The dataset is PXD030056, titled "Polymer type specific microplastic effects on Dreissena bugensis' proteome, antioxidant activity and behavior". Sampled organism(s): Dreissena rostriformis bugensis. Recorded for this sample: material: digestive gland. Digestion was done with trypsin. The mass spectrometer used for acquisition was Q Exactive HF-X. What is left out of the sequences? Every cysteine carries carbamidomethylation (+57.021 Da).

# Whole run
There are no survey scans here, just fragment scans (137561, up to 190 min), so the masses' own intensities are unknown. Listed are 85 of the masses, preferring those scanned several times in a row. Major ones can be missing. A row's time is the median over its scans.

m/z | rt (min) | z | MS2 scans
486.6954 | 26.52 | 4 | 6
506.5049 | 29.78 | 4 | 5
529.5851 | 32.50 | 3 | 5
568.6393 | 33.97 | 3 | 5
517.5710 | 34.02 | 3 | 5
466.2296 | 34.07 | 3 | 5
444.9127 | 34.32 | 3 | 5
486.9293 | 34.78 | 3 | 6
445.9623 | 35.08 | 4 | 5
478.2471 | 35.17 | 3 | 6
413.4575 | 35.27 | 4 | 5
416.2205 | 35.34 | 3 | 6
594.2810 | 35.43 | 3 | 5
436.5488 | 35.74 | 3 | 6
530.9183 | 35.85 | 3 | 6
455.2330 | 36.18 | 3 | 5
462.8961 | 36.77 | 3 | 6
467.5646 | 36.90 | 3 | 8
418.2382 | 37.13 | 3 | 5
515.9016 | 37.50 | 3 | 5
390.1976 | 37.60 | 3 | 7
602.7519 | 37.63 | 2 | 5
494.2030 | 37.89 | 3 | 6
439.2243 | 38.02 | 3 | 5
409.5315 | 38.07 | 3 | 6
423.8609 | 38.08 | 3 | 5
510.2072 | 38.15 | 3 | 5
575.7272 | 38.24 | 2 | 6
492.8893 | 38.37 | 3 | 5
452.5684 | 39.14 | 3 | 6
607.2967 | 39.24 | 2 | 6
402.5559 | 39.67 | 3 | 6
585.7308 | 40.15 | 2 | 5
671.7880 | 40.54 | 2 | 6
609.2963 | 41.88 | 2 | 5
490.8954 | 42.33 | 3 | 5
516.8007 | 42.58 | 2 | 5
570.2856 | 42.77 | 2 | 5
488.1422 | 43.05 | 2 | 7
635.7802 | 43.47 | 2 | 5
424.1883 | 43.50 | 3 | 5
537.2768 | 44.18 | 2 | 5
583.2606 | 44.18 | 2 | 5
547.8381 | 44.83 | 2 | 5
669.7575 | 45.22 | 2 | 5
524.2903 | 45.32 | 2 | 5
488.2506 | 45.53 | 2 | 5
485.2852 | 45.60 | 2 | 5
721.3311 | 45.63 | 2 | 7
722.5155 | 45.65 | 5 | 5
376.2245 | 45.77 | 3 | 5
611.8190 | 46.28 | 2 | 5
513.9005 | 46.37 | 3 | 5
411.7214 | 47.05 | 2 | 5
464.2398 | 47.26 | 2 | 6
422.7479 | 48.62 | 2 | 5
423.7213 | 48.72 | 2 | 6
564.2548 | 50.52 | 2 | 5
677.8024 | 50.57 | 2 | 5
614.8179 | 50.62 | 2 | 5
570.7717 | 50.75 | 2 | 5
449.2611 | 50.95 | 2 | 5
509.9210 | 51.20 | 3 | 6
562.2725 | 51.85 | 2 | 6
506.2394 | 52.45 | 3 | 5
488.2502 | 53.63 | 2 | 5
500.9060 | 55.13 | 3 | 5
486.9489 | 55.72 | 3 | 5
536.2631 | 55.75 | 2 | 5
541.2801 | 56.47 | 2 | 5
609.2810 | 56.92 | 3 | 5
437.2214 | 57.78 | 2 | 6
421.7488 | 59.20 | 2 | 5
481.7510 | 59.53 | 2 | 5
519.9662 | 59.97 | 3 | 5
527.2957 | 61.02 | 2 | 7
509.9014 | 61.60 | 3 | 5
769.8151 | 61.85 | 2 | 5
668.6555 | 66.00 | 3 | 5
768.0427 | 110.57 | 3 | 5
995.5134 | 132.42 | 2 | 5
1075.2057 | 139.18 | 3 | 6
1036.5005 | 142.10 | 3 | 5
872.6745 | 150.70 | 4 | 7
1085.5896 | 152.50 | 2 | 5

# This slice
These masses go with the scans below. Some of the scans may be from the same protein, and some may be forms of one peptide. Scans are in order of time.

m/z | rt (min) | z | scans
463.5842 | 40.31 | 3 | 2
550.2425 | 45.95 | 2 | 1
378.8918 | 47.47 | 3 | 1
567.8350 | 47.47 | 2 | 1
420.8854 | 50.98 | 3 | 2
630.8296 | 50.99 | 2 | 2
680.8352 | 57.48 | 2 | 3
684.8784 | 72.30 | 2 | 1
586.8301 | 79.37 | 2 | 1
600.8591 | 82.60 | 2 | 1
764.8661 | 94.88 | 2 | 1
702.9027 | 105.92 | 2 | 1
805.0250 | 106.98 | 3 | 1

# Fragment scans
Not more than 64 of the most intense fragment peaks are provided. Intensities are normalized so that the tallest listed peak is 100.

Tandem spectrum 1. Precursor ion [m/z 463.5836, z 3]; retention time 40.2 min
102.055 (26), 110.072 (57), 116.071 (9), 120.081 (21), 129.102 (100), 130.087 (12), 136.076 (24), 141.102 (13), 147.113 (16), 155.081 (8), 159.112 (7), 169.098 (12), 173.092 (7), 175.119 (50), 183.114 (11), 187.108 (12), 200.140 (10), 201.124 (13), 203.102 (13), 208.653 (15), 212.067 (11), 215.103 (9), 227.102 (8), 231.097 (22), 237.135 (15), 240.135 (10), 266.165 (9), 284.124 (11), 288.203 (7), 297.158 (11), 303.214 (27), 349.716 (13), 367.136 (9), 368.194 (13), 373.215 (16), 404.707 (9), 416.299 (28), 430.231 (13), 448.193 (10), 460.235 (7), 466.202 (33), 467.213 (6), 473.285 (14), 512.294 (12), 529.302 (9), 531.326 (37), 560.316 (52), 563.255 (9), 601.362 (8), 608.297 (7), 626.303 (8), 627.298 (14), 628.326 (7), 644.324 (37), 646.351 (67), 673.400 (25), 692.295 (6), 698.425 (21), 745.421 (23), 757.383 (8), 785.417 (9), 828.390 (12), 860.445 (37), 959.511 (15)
Assigned peaks:
175.119 → y1
303.214 → y2
416.299 → y3
208.653 → y3^2+
531.326 → y4
266.165 → y4^2+
646.351 → y5
745.421 → y6
373.215 → y6^2+
860.445 → y7
959.511 → y8
200.140 → b2
430.231 → b4
529.302 → b5
644.324 → b6
183.114 → b2-NH3
627.298 → b6-NH3
102.055 → immonium E
Best candidate: KATEVDVDDIKR
Match probability: 99%

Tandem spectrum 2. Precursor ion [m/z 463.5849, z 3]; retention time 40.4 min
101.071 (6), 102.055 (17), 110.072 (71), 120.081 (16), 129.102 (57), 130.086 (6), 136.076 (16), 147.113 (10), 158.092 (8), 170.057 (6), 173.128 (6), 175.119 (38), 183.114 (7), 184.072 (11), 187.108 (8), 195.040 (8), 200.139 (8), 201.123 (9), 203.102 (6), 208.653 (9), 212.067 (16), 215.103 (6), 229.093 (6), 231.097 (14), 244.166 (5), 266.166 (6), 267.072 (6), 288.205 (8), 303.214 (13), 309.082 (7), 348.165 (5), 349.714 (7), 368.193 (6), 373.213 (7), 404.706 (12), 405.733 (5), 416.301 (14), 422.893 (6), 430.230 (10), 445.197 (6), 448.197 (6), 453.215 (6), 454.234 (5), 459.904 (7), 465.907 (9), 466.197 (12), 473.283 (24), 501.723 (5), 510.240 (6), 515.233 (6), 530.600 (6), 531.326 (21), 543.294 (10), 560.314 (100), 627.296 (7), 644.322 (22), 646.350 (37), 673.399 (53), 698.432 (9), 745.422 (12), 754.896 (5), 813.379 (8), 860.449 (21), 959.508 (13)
The same precursor as scan 1 and at about the same time. Shared peaks include scan 1's y3^2+, y4, y4^2+, y5, y6, y6^2+, y7 and y8.
Assigned peaks:
175.119 → y1
303.214 → y2
416.301 → y3
208.653 → y3^2+
531.326 → y4
266.166 → y4^2+
646.350 → y5
745.422 → y6
373.213 → y6^2+
860.449 → y7
959.508 → y8
200.139 → b2
430.230 → b4
644.322 → b6
158.092 → y1-NH3
183.114 → b2-NH3
627.296 → b6-NH3
102.055 → immonium E
Best candidate: KATEVDVDDIKR
Match probability: 99%

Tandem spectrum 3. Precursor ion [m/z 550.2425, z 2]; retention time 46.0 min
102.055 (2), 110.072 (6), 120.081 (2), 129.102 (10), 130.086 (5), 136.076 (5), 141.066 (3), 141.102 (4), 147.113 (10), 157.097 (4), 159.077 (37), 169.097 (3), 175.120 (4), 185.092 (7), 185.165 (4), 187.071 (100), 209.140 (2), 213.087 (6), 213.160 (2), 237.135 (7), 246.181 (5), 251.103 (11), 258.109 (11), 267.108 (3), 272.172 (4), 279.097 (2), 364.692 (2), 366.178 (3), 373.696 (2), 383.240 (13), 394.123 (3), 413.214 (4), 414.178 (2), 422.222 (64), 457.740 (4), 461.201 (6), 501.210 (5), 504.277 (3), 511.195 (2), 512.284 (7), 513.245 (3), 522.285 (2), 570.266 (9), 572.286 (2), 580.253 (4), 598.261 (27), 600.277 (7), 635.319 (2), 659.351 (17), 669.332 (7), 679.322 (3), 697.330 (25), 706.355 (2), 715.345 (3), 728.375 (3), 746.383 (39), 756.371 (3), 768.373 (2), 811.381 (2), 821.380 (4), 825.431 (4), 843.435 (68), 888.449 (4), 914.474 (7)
Assigned peaks:
147.113 → y1
504.277 → y5
635.319 → y6
706.355 → y7
821.380 → y8
279.097 → b2
394.123 → b3
129.102 → y1-H2O
130.086 → y1-NH3
251.103 → a2
136.076 → immonium Y
Best candidate: DYDAMGAQTK
Match probability: 90%

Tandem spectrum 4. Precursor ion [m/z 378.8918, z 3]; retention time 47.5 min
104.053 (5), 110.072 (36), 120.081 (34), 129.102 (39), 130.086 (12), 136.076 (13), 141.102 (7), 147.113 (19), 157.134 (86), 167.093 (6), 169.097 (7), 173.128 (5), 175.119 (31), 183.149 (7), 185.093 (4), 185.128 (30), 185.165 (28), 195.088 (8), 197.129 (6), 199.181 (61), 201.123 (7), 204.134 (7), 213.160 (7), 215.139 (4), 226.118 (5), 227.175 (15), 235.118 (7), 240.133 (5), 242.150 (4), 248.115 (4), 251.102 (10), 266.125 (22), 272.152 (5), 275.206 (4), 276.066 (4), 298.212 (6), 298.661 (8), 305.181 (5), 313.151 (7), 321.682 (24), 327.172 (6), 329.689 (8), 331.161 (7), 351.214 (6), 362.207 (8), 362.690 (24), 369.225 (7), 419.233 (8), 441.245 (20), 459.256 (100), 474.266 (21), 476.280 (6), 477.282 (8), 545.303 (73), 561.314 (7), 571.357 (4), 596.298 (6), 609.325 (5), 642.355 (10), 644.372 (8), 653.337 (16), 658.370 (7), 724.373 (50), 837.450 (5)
Assigned peaks:
147.113 → y1
204.134 → y2
305.181 → y3
362.207 → y4
459.256 → y5
298.661 → y6^2+
653.337 → y7
327.172 → y7^2+
724.373 → y8
362.690 → y8^2+
837.450 → y9
419.233 → y9^2+
185.128 → b2
298.212 → b3
129.102 → y1-H2O
130.086 → y1-NH3
441.245 → y5-H2O
157.134 → a2
167.093 → internal GH-CO
195.088 → internal GH
199.181 → internal LL-CO
227.175 → internal LL
235.118 → internal HP
242.150 → internal IAG
266.125 → internal AGH
313.151 → internal PGTG
110.072 → immonium H
Best candidate: ALLIAGHPGTGK
Match probability: 99%

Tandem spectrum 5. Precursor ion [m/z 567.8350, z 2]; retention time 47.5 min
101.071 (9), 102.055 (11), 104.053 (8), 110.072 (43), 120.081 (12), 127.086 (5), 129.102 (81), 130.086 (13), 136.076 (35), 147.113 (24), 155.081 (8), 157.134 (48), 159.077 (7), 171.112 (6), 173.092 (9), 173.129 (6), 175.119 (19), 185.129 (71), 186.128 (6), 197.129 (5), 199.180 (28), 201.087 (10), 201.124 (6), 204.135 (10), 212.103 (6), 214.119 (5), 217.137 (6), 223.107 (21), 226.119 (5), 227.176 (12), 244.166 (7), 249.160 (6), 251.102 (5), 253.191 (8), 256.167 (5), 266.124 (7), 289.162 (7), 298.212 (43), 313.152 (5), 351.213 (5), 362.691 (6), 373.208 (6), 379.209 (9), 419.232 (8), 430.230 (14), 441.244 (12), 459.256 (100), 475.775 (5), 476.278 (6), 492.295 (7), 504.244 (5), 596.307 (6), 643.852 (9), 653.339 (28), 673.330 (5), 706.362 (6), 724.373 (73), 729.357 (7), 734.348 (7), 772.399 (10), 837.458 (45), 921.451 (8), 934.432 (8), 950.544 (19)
The same neutral mass as scan 4, at another charge and at about the same time. Recurring here: scan 4's y1, y2, y5, y7, y8, y8^2+, y9 and y9^2+.
Assigned peaks:
147.113 → y1
204.135 → y2
459.256 → y5
653.339 → y7
724.373 → y8
362.691 → y8^2+
837.458 → y9
419.232 → y9^2+
950.544 → y10
475.775 → y10^2+
185.129 → b2
298.212 → b3
129.102 → y1-H2O
130.086 → y1-NH3
441.244 → y5-H2O
706.362 → y8-H2O
157.134 → a2
127.086 → internal PG-CO
155.081 → internal PG
159.077 → internal GT
199.180 → internal LL-CO
227.176 → internal LL
266.124 → internal AGH
313.152 → internal PGTG
379.209 → internal IAGH
110.072 → immonium H
476.278 → y10^2+ iso1
Best candidate: ALLIAGHPGTGK
Match probability: 99%

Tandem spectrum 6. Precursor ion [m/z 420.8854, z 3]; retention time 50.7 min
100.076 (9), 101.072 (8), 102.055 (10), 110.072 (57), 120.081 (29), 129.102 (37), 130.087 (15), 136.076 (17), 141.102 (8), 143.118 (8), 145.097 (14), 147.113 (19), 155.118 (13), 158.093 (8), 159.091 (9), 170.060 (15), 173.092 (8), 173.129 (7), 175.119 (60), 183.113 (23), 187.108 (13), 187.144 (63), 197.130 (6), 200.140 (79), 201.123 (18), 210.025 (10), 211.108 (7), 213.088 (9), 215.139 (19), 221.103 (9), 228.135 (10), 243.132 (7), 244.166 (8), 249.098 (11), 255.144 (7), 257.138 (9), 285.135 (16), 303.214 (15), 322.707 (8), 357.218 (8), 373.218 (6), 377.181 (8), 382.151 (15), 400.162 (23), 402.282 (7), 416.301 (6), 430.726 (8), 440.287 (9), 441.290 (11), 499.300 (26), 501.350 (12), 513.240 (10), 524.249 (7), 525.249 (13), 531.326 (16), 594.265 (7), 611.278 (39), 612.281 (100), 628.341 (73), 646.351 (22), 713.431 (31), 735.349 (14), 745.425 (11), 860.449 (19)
Compared with scan 1, this peptide measures about 128.09 Da lighter. Shared peaks include that scan's y1, y2, y3, y4, y5, y6, y6^2+ and y7.
Assigned peaks:
175.119 → y1
303.214 → y2
416.301 → y3
531.326 → y4
646.351 → y5
745.425 → y6
373.218 → y6^2+
860.449 → y7
430.726 → y7^2+
173.092 → b2
158.093 → y1-NH3
200.140 → y3-NH3^2+
628.341 → y5-H2O
145.097 → a2
102.055 → immonium E
Best candidate: ATEVDVDDIKR
Match probability: 99%

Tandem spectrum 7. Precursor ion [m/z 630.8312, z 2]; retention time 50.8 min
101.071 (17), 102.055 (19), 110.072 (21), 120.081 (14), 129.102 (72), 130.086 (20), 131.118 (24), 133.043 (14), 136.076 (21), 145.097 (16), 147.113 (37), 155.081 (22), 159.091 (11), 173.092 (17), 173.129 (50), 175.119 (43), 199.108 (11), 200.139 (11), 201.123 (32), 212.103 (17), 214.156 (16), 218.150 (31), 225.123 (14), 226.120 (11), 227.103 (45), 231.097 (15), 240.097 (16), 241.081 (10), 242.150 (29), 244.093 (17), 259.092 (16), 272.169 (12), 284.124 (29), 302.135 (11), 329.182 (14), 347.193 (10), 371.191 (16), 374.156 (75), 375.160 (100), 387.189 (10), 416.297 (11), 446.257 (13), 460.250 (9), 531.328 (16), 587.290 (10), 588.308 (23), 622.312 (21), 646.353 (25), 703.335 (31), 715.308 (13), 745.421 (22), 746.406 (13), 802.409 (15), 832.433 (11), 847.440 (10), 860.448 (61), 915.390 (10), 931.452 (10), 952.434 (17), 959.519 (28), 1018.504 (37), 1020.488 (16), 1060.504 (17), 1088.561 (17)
Same neutral mass as scan 6, in a different charge state and at about the same time. Shared peaks include that scan's b2, y1, y3, y4, y5, y6 and y7.
Assigned peaks:
175.119 → y1
416.297 → y3
531.328 → y4
646.353 → y5
745.421 → y6
860.448 → y7
959.519 → y8
1088.561 → y9
173.092 → b2
302.135 → b3
155.081 → b2-H2O
284.124 → b3-H2O
145.097 → a2
622.312 → precursor-NH3^2+
102.055 → immonium E
Best candidate: ATEVDVDDIKR
Match probability: 90%

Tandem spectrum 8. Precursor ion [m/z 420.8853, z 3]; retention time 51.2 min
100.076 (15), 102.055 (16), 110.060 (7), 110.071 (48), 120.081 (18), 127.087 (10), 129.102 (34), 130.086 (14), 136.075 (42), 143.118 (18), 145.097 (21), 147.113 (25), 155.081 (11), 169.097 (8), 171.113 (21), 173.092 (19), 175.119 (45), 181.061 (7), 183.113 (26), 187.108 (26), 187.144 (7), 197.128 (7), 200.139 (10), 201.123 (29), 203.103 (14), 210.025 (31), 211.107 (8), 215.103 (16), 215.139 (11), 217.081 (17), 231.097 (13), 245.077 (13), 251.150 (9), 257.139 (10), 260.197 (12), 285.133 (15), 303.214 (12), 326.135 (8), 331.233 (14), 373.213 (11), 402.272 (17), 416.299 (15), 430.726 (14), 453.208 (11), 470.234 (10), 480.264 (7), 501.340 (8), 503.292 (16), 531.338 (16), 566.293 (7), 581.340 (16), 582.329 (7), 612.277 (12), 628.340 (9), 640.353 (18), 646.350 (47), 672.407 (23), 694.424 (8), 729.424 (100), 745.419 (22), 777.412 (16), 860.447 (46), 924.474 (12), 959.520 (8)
Same precursor as scan 6 and at about the same time. Recurring here: scan 6's y1, y2, y3, y5, y6, y6^2+, y7 and y7^2+.
Assigned peaks:
175.119 → y1
303.214 → y2
416.299 → y3
646.350 → y5
745.419 → y6
373.213 → y6^2+
860.447 → y7
430.726 → y7^2+
959.520 → y8
480.264 → y8^2+
173.092 → b2
200.139 → y3-NH3^2+
628.340 → y5-H2O
155.081 → b2-H2O
145.097 → a2
102.055 → immonium E
Best candidate: ATEVDVDDIKR
Match probability: 99%

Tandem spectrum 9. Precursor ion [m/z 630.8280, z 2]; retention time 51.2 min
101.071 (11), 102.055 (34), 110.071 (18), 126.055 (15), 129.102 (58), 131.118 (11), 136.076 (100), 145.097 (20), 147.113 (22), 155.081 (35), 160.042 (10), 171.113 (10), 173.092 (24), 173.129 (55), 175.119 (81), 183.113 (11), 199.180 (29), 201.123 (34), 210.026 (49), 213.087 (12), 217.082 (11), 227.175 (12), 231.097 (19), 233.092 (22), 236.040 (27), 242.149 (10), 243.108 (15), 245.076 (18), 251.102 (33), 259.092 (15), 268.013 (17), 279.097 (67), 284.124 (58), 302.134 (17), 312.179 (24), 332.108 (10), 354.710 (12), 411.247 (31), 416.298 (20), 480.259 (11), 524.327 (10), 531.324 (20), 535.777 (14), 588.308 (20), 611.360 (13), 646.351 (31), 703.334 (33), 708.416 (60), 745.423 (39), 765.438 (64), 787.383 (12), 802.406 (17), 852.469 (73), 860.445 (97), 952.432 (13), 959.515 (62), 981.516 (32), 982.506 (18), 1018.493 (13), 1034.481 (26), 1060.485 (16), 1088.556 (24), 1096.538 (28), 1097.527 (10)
Same precursor as scan 7 and at about the same time. Shared peaks include scan 7's y1, y3, y4, y5, y6, y7, y8 and y9.
Assigned peaks:
175.119 → y1
416.298 → y3
531.324 → y4
646.351 → y5
745.423 → y6
860.445 → y7
959.515 → y8
480.259 → y8^2+
1088.556 → y9
173.092 → b2
302.134 → b3
535.777 → y9-H2O^2+
155.081 → b2-H2O
284.124 → b3-H2O
145.097 → a2
102.055 → immonium E
Best candidate: ATEVDVDDIKR
Match probability: 99%

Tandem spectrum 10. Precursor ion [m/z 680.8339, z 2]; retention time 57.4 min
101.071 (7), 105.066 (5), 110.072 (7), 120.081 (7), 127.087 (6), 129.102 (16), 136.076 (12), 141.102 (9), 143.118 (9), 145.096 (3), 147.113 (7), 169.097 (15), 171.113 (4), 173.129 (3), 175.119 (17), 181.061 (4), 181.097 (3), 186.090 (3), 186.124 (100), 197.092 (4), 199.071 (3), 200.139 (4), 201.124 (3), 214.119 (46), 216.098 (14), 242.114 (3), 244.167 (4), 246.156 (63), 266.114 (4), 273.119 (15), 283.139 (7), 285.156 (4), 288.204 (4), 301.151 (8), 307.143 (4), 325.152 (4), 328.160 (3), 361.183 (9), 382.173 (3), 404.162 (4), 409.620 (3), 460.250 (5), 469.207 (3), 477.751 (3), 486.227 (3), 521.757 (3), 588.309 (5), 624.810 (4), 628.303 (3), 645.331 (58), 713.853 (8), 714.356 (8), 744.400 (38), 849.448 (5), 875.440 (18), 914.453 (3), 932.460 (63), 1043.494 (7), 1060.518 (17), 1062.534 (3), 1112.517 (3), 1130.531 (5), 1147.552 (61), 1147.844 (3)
Assigned peaks:
175.119 → y1
246.156 → y2
361.183 → y3
460.250 → y4
588.309 → y5
645.331 → y6
744.400 → y7
875.440 → y8
932.460 → y9
1060.518 → y10
1147.552 → y11
214.119 → b2
301.151 → b3
486.227 → b5
628.303 → y6-NH3
914.453 → y9-H2O
1043.494 → y10-NH3
521.757 → y10-H2O^2+
1130.531 → y11-NH3
197.092 → b2-NH3
283.139 → b3-H2O
469.207 → b5-NH3
186.124 → a2
216.098 → internal SQ
273.119 → internal SQG
285.156 → internal VGQ
404.162 → internal SQGM
101.071 → immonium Q
Best candidate: NVSQGMVGQVDAR
Match probability: 99%

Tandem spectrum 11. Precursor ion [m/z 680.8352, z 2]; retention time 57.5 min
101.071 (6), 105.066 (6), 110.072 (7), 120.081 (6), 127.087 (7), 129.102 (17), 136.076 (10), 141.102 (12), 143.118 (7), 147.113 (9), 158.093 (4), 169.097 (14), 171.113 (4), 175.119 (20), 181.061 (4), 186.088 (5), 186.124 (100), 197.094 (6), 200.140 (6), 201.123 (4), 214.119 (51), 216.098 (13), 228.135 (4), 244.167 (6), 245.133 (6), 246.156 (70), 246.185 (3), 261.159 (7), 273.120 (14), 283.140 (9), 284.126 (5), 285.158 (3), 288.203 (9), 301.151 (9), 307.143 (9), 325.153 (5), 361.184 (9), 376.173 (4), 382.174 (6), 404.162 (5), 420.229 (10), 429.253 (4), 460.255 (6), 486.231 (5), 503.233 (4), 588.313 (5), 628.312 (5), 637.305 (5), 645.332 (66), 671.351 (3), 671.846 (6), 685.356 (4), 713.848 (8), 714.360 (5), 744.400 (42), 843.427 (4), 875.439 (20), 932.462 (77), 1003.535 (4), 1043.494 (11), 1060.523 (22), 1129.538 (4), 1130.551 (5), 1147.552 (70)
The same precursor as scan 10 and at about the same time. The peaks in common include that scan's y4, y5, y6, y7, y8, y9, y10 and y11.
Assigned peaks:
175.119 → y1
246.156 → y2
361.184 → y3
460.255 → y4
588.313 → y5
645.332 → y6
744.400 → y7
875.439 → y8
932.462 → y9
1060.523 → y10
1147.552 → y11
214.119 → b2
301.151 → b3
486.231 → b5
158.093 → y1-NH3
628.312 → y6-NH3
1043.494 → y10-NH3
1129.538 → y11-H2O
197.094 → b2-NH3
283.140 → b3-H2O
284.126 → b3-NH3
186.124 → a2
186.088 → internal QG
200.140 → internal QV-CO
216.098 → internal SQ
228.135 → internal QV
273.120 → internal SQG
285.158 → internal VGQ
404.162 → internal SQGM
101.071 → immonium Q
1130.551 → y11-H2O iso1
Best candidate: NVSQGMVGQVDAR
Match probability: 99%

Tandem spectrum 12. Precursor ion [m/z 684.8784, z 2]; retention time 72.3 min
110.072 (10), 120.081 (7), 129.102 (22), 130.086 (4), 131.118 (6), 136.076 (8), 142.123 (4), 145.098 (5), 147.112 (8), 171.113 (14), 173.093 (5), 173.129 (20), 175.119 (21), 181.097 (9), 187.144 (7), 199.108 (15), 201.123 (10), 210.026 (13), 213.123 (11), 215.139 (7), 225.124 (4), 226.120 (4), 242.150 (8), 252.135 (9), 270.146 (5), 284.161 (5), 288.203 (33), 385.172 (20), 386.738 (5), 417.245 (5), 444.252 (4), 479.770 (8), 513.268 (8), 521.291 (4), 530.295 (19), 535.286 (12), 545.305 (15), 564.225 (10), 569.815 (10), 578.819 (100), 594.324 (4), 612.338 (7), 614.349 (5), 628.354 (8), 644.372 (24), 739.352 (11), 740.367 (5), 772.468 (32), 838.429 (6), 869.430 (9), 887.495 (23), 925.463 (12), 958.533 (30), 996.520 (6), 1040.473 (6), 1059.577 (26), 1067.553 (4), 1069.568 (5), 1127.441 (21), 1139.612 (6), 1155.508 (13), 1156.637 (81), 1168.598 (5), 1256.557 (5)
Assigned peaks:
175.119 → y1
288.203 → y2
417.245 → y3
545.305 → y4
644.372 → y5
772.468 → y6
386.738 → y6^2+
887.495 → y7
444.252 → y7^2+
958.533 → y8
479.770 → y8^2+
1059.577 → y9
530.295 → y9^2+
1156.637 → y10
578.819 → y10^2+
628.354 → y11^2+
213.123 → b2
521.291 → y9-H2O^2+
1139.612 → y10-NH3
569.815 → y10-H2O^2+
145.098 → internal TA-CO
171.113 → internal PT-CO
173.093 → internal TA
181.097 → internal PT-H2O
199.108 → internal PT
252.135 → internal PTA-H2O
270.146 → internal PTA
385.172 → internal PTAD
513.268 → internal PTADK
612.338 → internal PTADKV
Best candidate: (+42.01)-AVPTADKVQEIR
Match probability: 99%
Probably mixed in: ITDDSVCLQYR, 2+, precursor 685.32. Ions: b2 215.139, y5 739.352, y6 838.429, y7 925.463, y9 1155.508, y10 1256.557

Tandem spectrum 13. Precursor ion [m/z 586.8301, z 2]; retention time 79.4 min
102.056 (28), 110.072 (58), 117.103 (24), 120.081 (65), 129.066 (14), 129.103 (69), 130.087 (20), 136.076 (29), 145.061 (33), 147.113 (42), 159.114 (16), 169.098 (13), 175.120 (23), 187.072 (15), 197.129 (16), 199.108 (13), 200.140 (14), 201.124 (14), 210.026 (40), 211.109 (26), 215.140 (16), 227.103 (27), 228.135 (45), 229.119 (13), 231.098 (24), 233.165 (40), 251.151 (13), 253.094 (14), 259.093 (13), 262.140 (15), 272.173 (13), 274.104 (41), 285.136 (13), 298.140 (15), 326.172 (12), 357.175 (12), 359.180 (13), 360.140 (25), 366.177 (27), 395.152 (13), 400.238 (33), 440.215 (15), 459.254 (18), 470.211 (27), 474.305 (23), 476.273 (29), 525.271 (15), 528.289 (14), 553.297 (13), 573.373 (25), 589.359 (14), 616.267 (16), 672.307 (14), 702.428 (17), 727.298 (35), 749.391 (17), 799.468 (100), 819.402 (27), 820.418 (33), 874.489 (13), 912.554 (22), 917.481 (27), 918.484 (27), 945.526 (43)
Assigned peaks:
147.113 → y1
262.140 → y2
476.273 → y4
589.359 → y5
874.489 → y8
945.526 → y9
228.135 → b2
129.103 → y1-H2O
130.087 → y1-NH3
528.289 → y10-H2O^2+
211.109 → b2-NH3
200.140 → a2
357.175 → internal AGDI
Best candidate: VQAGDIITIDK
Match probability: 99%

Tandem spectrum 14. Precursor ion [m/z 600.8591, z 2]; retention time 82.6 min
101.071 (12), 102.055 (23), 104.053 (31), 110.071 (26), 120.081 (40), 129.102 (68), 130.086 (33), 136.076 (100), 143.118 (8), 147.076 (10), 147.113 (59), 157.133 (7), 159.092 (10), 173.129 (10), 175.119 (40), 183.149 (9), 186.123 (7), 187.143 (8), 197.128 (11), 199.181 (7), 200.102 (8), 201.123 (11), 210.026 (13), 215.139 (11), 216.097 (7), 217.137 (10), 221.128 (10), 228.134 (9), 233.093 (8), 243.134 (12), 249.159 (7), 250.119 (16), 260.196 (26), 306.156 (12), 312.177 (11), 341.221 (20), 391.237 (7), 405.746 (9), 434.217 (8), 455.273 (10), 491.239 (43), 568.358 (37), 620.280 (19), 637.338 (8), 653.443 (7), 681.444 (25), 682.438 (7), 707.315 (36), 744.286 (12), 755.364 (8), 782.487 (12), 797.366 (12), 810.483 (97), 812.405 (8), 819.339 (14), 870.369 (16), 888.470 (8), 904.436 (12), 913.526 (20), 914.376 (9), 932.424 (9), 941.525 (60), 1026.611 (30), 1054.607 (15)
Assigned peaks:
147.113 → y1
260.196 → y2
391.237 → y3
455.273 → b5
568.358 → b6
681.444 → b7
341.221 → b7^2+
810.483 → b8
405.746 → b8^2+
941.525 → b9
1054.607 → b10
129.102 → y1-H2O
130.086 → y1-NH3
1026.611 → y10-H2O
653.443 → a7
782.487 → a8
913.526 → a9
200.102 → internal AAG
228.134 → internal AGV
102.055 → immonium E
104.053 → immonium M
Best candidate: RAAGVILEMIK
Match probability: 90%

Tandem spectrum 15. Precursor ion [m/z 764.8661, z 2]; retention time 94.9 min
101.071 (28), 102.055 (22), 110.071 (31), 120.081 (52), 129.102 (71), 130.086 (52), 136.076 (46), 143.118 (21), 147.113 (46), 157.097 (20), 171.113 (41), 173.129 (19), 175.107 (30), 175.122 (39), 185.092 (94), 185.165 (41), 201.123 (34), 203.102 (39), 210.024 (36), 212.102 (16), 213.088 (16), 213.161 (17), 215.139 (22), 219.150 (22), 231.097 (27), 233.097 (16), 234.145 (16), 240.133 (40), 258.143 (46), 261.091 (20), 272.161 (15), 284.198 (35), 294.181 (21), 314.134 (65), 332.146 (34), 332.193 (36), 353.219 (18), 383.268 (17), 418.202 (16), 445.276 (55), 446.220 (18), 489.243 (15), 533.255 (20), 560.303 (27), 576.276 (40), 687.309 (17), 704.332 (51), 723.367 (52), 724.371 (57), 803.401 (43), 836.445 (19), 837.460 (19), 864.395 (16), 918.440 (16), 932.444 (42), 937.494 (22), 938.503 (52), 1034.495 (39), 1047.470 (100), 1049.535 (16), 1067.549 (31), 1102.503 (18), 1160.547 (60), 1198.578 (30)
Assigned peaks:
147.113 → y1
332.193 → y3
445.276 → y4
560.303 → y5
723.367 → y6
836.445 → y7
937.494 → y8
203.102 → b2
332.146 → b3
129.102 → y1-H2O
130.086 → y1-NH3
258.143 → y2-NH3
185.092 → b2-H2O
314.134 → b3-H2O
175.107 → a2
101.071 → immonium Q
102.055 → immonium E
136.076 → immonium Y
Best candidate: TTEMETIYDLGQK
Match probability: 99%

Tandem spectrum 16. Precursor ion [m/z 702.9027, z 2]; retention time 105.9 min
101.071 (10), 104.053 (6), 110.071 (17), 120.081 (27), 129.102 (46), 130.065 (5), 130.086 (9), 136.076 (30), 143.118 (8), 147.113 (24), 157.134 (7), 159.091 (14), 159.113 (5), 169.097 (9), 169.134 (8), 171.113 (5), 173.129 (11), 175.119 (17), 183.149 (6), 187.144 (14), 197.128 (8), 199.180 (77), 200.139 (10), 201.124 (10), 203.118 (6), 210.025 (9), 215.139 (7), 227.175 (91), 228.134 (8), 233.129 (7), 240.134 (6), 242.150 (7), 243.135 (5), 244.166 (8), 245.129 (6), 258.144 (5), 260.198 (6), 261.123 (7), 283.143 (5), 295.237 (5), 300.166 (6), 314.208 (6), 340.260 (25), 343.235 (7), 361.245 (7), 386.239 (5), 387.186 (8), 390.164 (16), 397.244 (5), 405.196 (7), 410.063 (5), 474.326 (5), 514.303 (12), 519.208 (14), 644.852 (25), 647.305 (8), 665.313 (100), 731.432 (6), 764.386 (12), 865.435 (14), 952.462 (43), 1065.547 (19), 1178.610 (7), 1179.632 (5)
Assigned peaks:
147.113 → y1
405.196 → y3
665.313 → y5
764.386 → y6
865.435 → y7
952.462 → y8
1065.547 → y9
227.175 → b2
340.260 → b3
129.102 → y1-H2O
130.086 → y1-NH3
258.144 → y2-H2O
387.186 → y3-H2O
647.305 → y5-H2O
199.180 → a2
169.134 → internal VP-CO
173.129 → internal IS-CO
197.128 → internal VP
201.124 → internal IS
233.129 → internal PY-CO
261.123 → internal PY
314.208 → internal IIS
390.164 → internal PYE
519.208 → internal PYEE
136.076 → immonium Y
Best candidate: LLIISTVPYEEK
Match probability: 99%

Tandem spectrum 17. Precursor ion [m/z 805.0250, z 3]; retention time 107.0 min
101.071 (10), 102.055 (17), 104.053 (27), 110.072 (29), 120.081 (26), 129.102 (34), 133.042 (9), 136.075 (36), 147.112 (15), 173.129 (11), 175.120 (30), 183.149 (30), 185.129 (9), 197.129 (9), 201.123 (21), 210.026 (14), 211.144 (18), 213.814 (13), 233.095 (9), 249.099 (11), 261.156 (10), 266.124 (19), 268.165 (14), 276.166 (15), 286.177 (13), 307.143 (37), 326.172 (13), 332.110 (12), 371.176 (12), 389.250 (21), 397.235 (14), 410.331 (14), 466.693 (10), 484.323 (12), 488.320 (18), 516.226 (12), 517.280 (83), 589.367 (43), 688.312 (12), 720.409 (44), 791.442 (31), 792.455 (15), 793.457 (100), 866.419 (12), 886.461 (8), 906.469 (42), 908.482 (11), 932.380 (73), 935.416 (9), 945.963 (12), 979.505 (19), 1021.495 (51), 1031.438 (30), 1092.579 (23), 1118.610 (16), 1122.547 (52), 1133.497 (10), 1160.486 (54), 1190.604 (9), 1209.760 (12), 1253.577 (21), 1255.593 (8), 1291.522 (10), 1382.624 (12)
Assigned peaks:
175.120 → y1
276.166 → y2
389.250 → y3
488.320 → y4
589.367 → y5
720.409 → y6
791.442 → y7
906.469 → y8
1021.495 → y9
1122.547 → y10
1253.577 → y11
1382.624 → y12
688.312 → b5
932.380 → b7
466.693 → b7^2+
1031.438 → b8
516.226 → b8^2+
1160.486 → b9
1291.522 → b10
286.177 → y5-H2O^2+
173.129 → internal TV-CO
201.123 → internal TV
233.095 → internal MT
332.110 → internal TDD
102.055 → immonium E
104.053 → immonium M
133.042 → immonium C(cam)
Best candidate: IRCEEEDVEMTDDAMTVLTR
Match probability: 99%

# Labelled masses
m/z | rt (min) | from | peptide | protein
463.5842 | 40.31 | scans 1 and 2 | KATEVDVDDIKR | RuvB-like helicase (A0A9D4CNQ9)
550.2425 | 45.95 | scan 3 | DYDAMGAQTK | RuvB-like helicase (A0A9D4CNQ9)
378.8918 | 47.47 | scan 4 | ALLIAGHPGTGK | RuvB-like helicase (A0A9D4CNQ9)
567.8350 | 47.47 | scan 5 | ALLIAGHPGTGK | RuvB-like helicase (A0A9D4CNQ9)
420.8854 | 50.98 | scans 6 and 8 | ATEVDVDDIKR | RuvB-like helicase (A0A9D4CNQ9)
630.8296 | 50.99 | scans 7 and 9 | ATEVDVDDIKR | RuvB-like helicase (A0A9D4CNQ9)
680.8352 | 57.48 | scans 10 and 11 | NVSQGMVGQVDAR | RuvB-like helicase (A0A9D4CNQ9)
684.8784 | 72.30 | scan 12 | (+42.01)-AVPTADKVQEIR | RuvB-like helicase (A0A9D4CNQ9)
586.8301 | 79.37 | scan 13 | VQAGDIITIDK | RuvB-like helicase (A0A9D4CNQ9)
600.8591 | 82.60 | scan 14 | RAAGVILEMIK | RuvB-like helicase (A0A9D4CNQ9)
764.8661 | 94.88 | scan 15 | TTEMETIYDLGQK | RuvB-like helicase (A0A9D4CNQ9)
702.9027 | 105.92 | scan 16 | LLIISTVPYEEK | RuvB-like helicase (A0A9D4CNQ9)
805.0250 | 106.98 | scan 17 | IRCEEEDVEMTDDAMTVLTR | RuvB-like helicase (A0A9D4CNQ9)

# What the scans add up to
- Scans 1, 2, 3, 4, 5, 6, 7, 8, 9, 10, 11, 12, 13, 14, 15, 16 and 17: 11 peptides of RuvB-like helicase (DPMN_053631, A0A9D4CNQ9, Dreissena polymorpha). These scans cover residues 2-13, 40-63, 71-82, 164-176, 186-196, 213-222, 353-364, 372-391 and 416-427 of its 465 residues.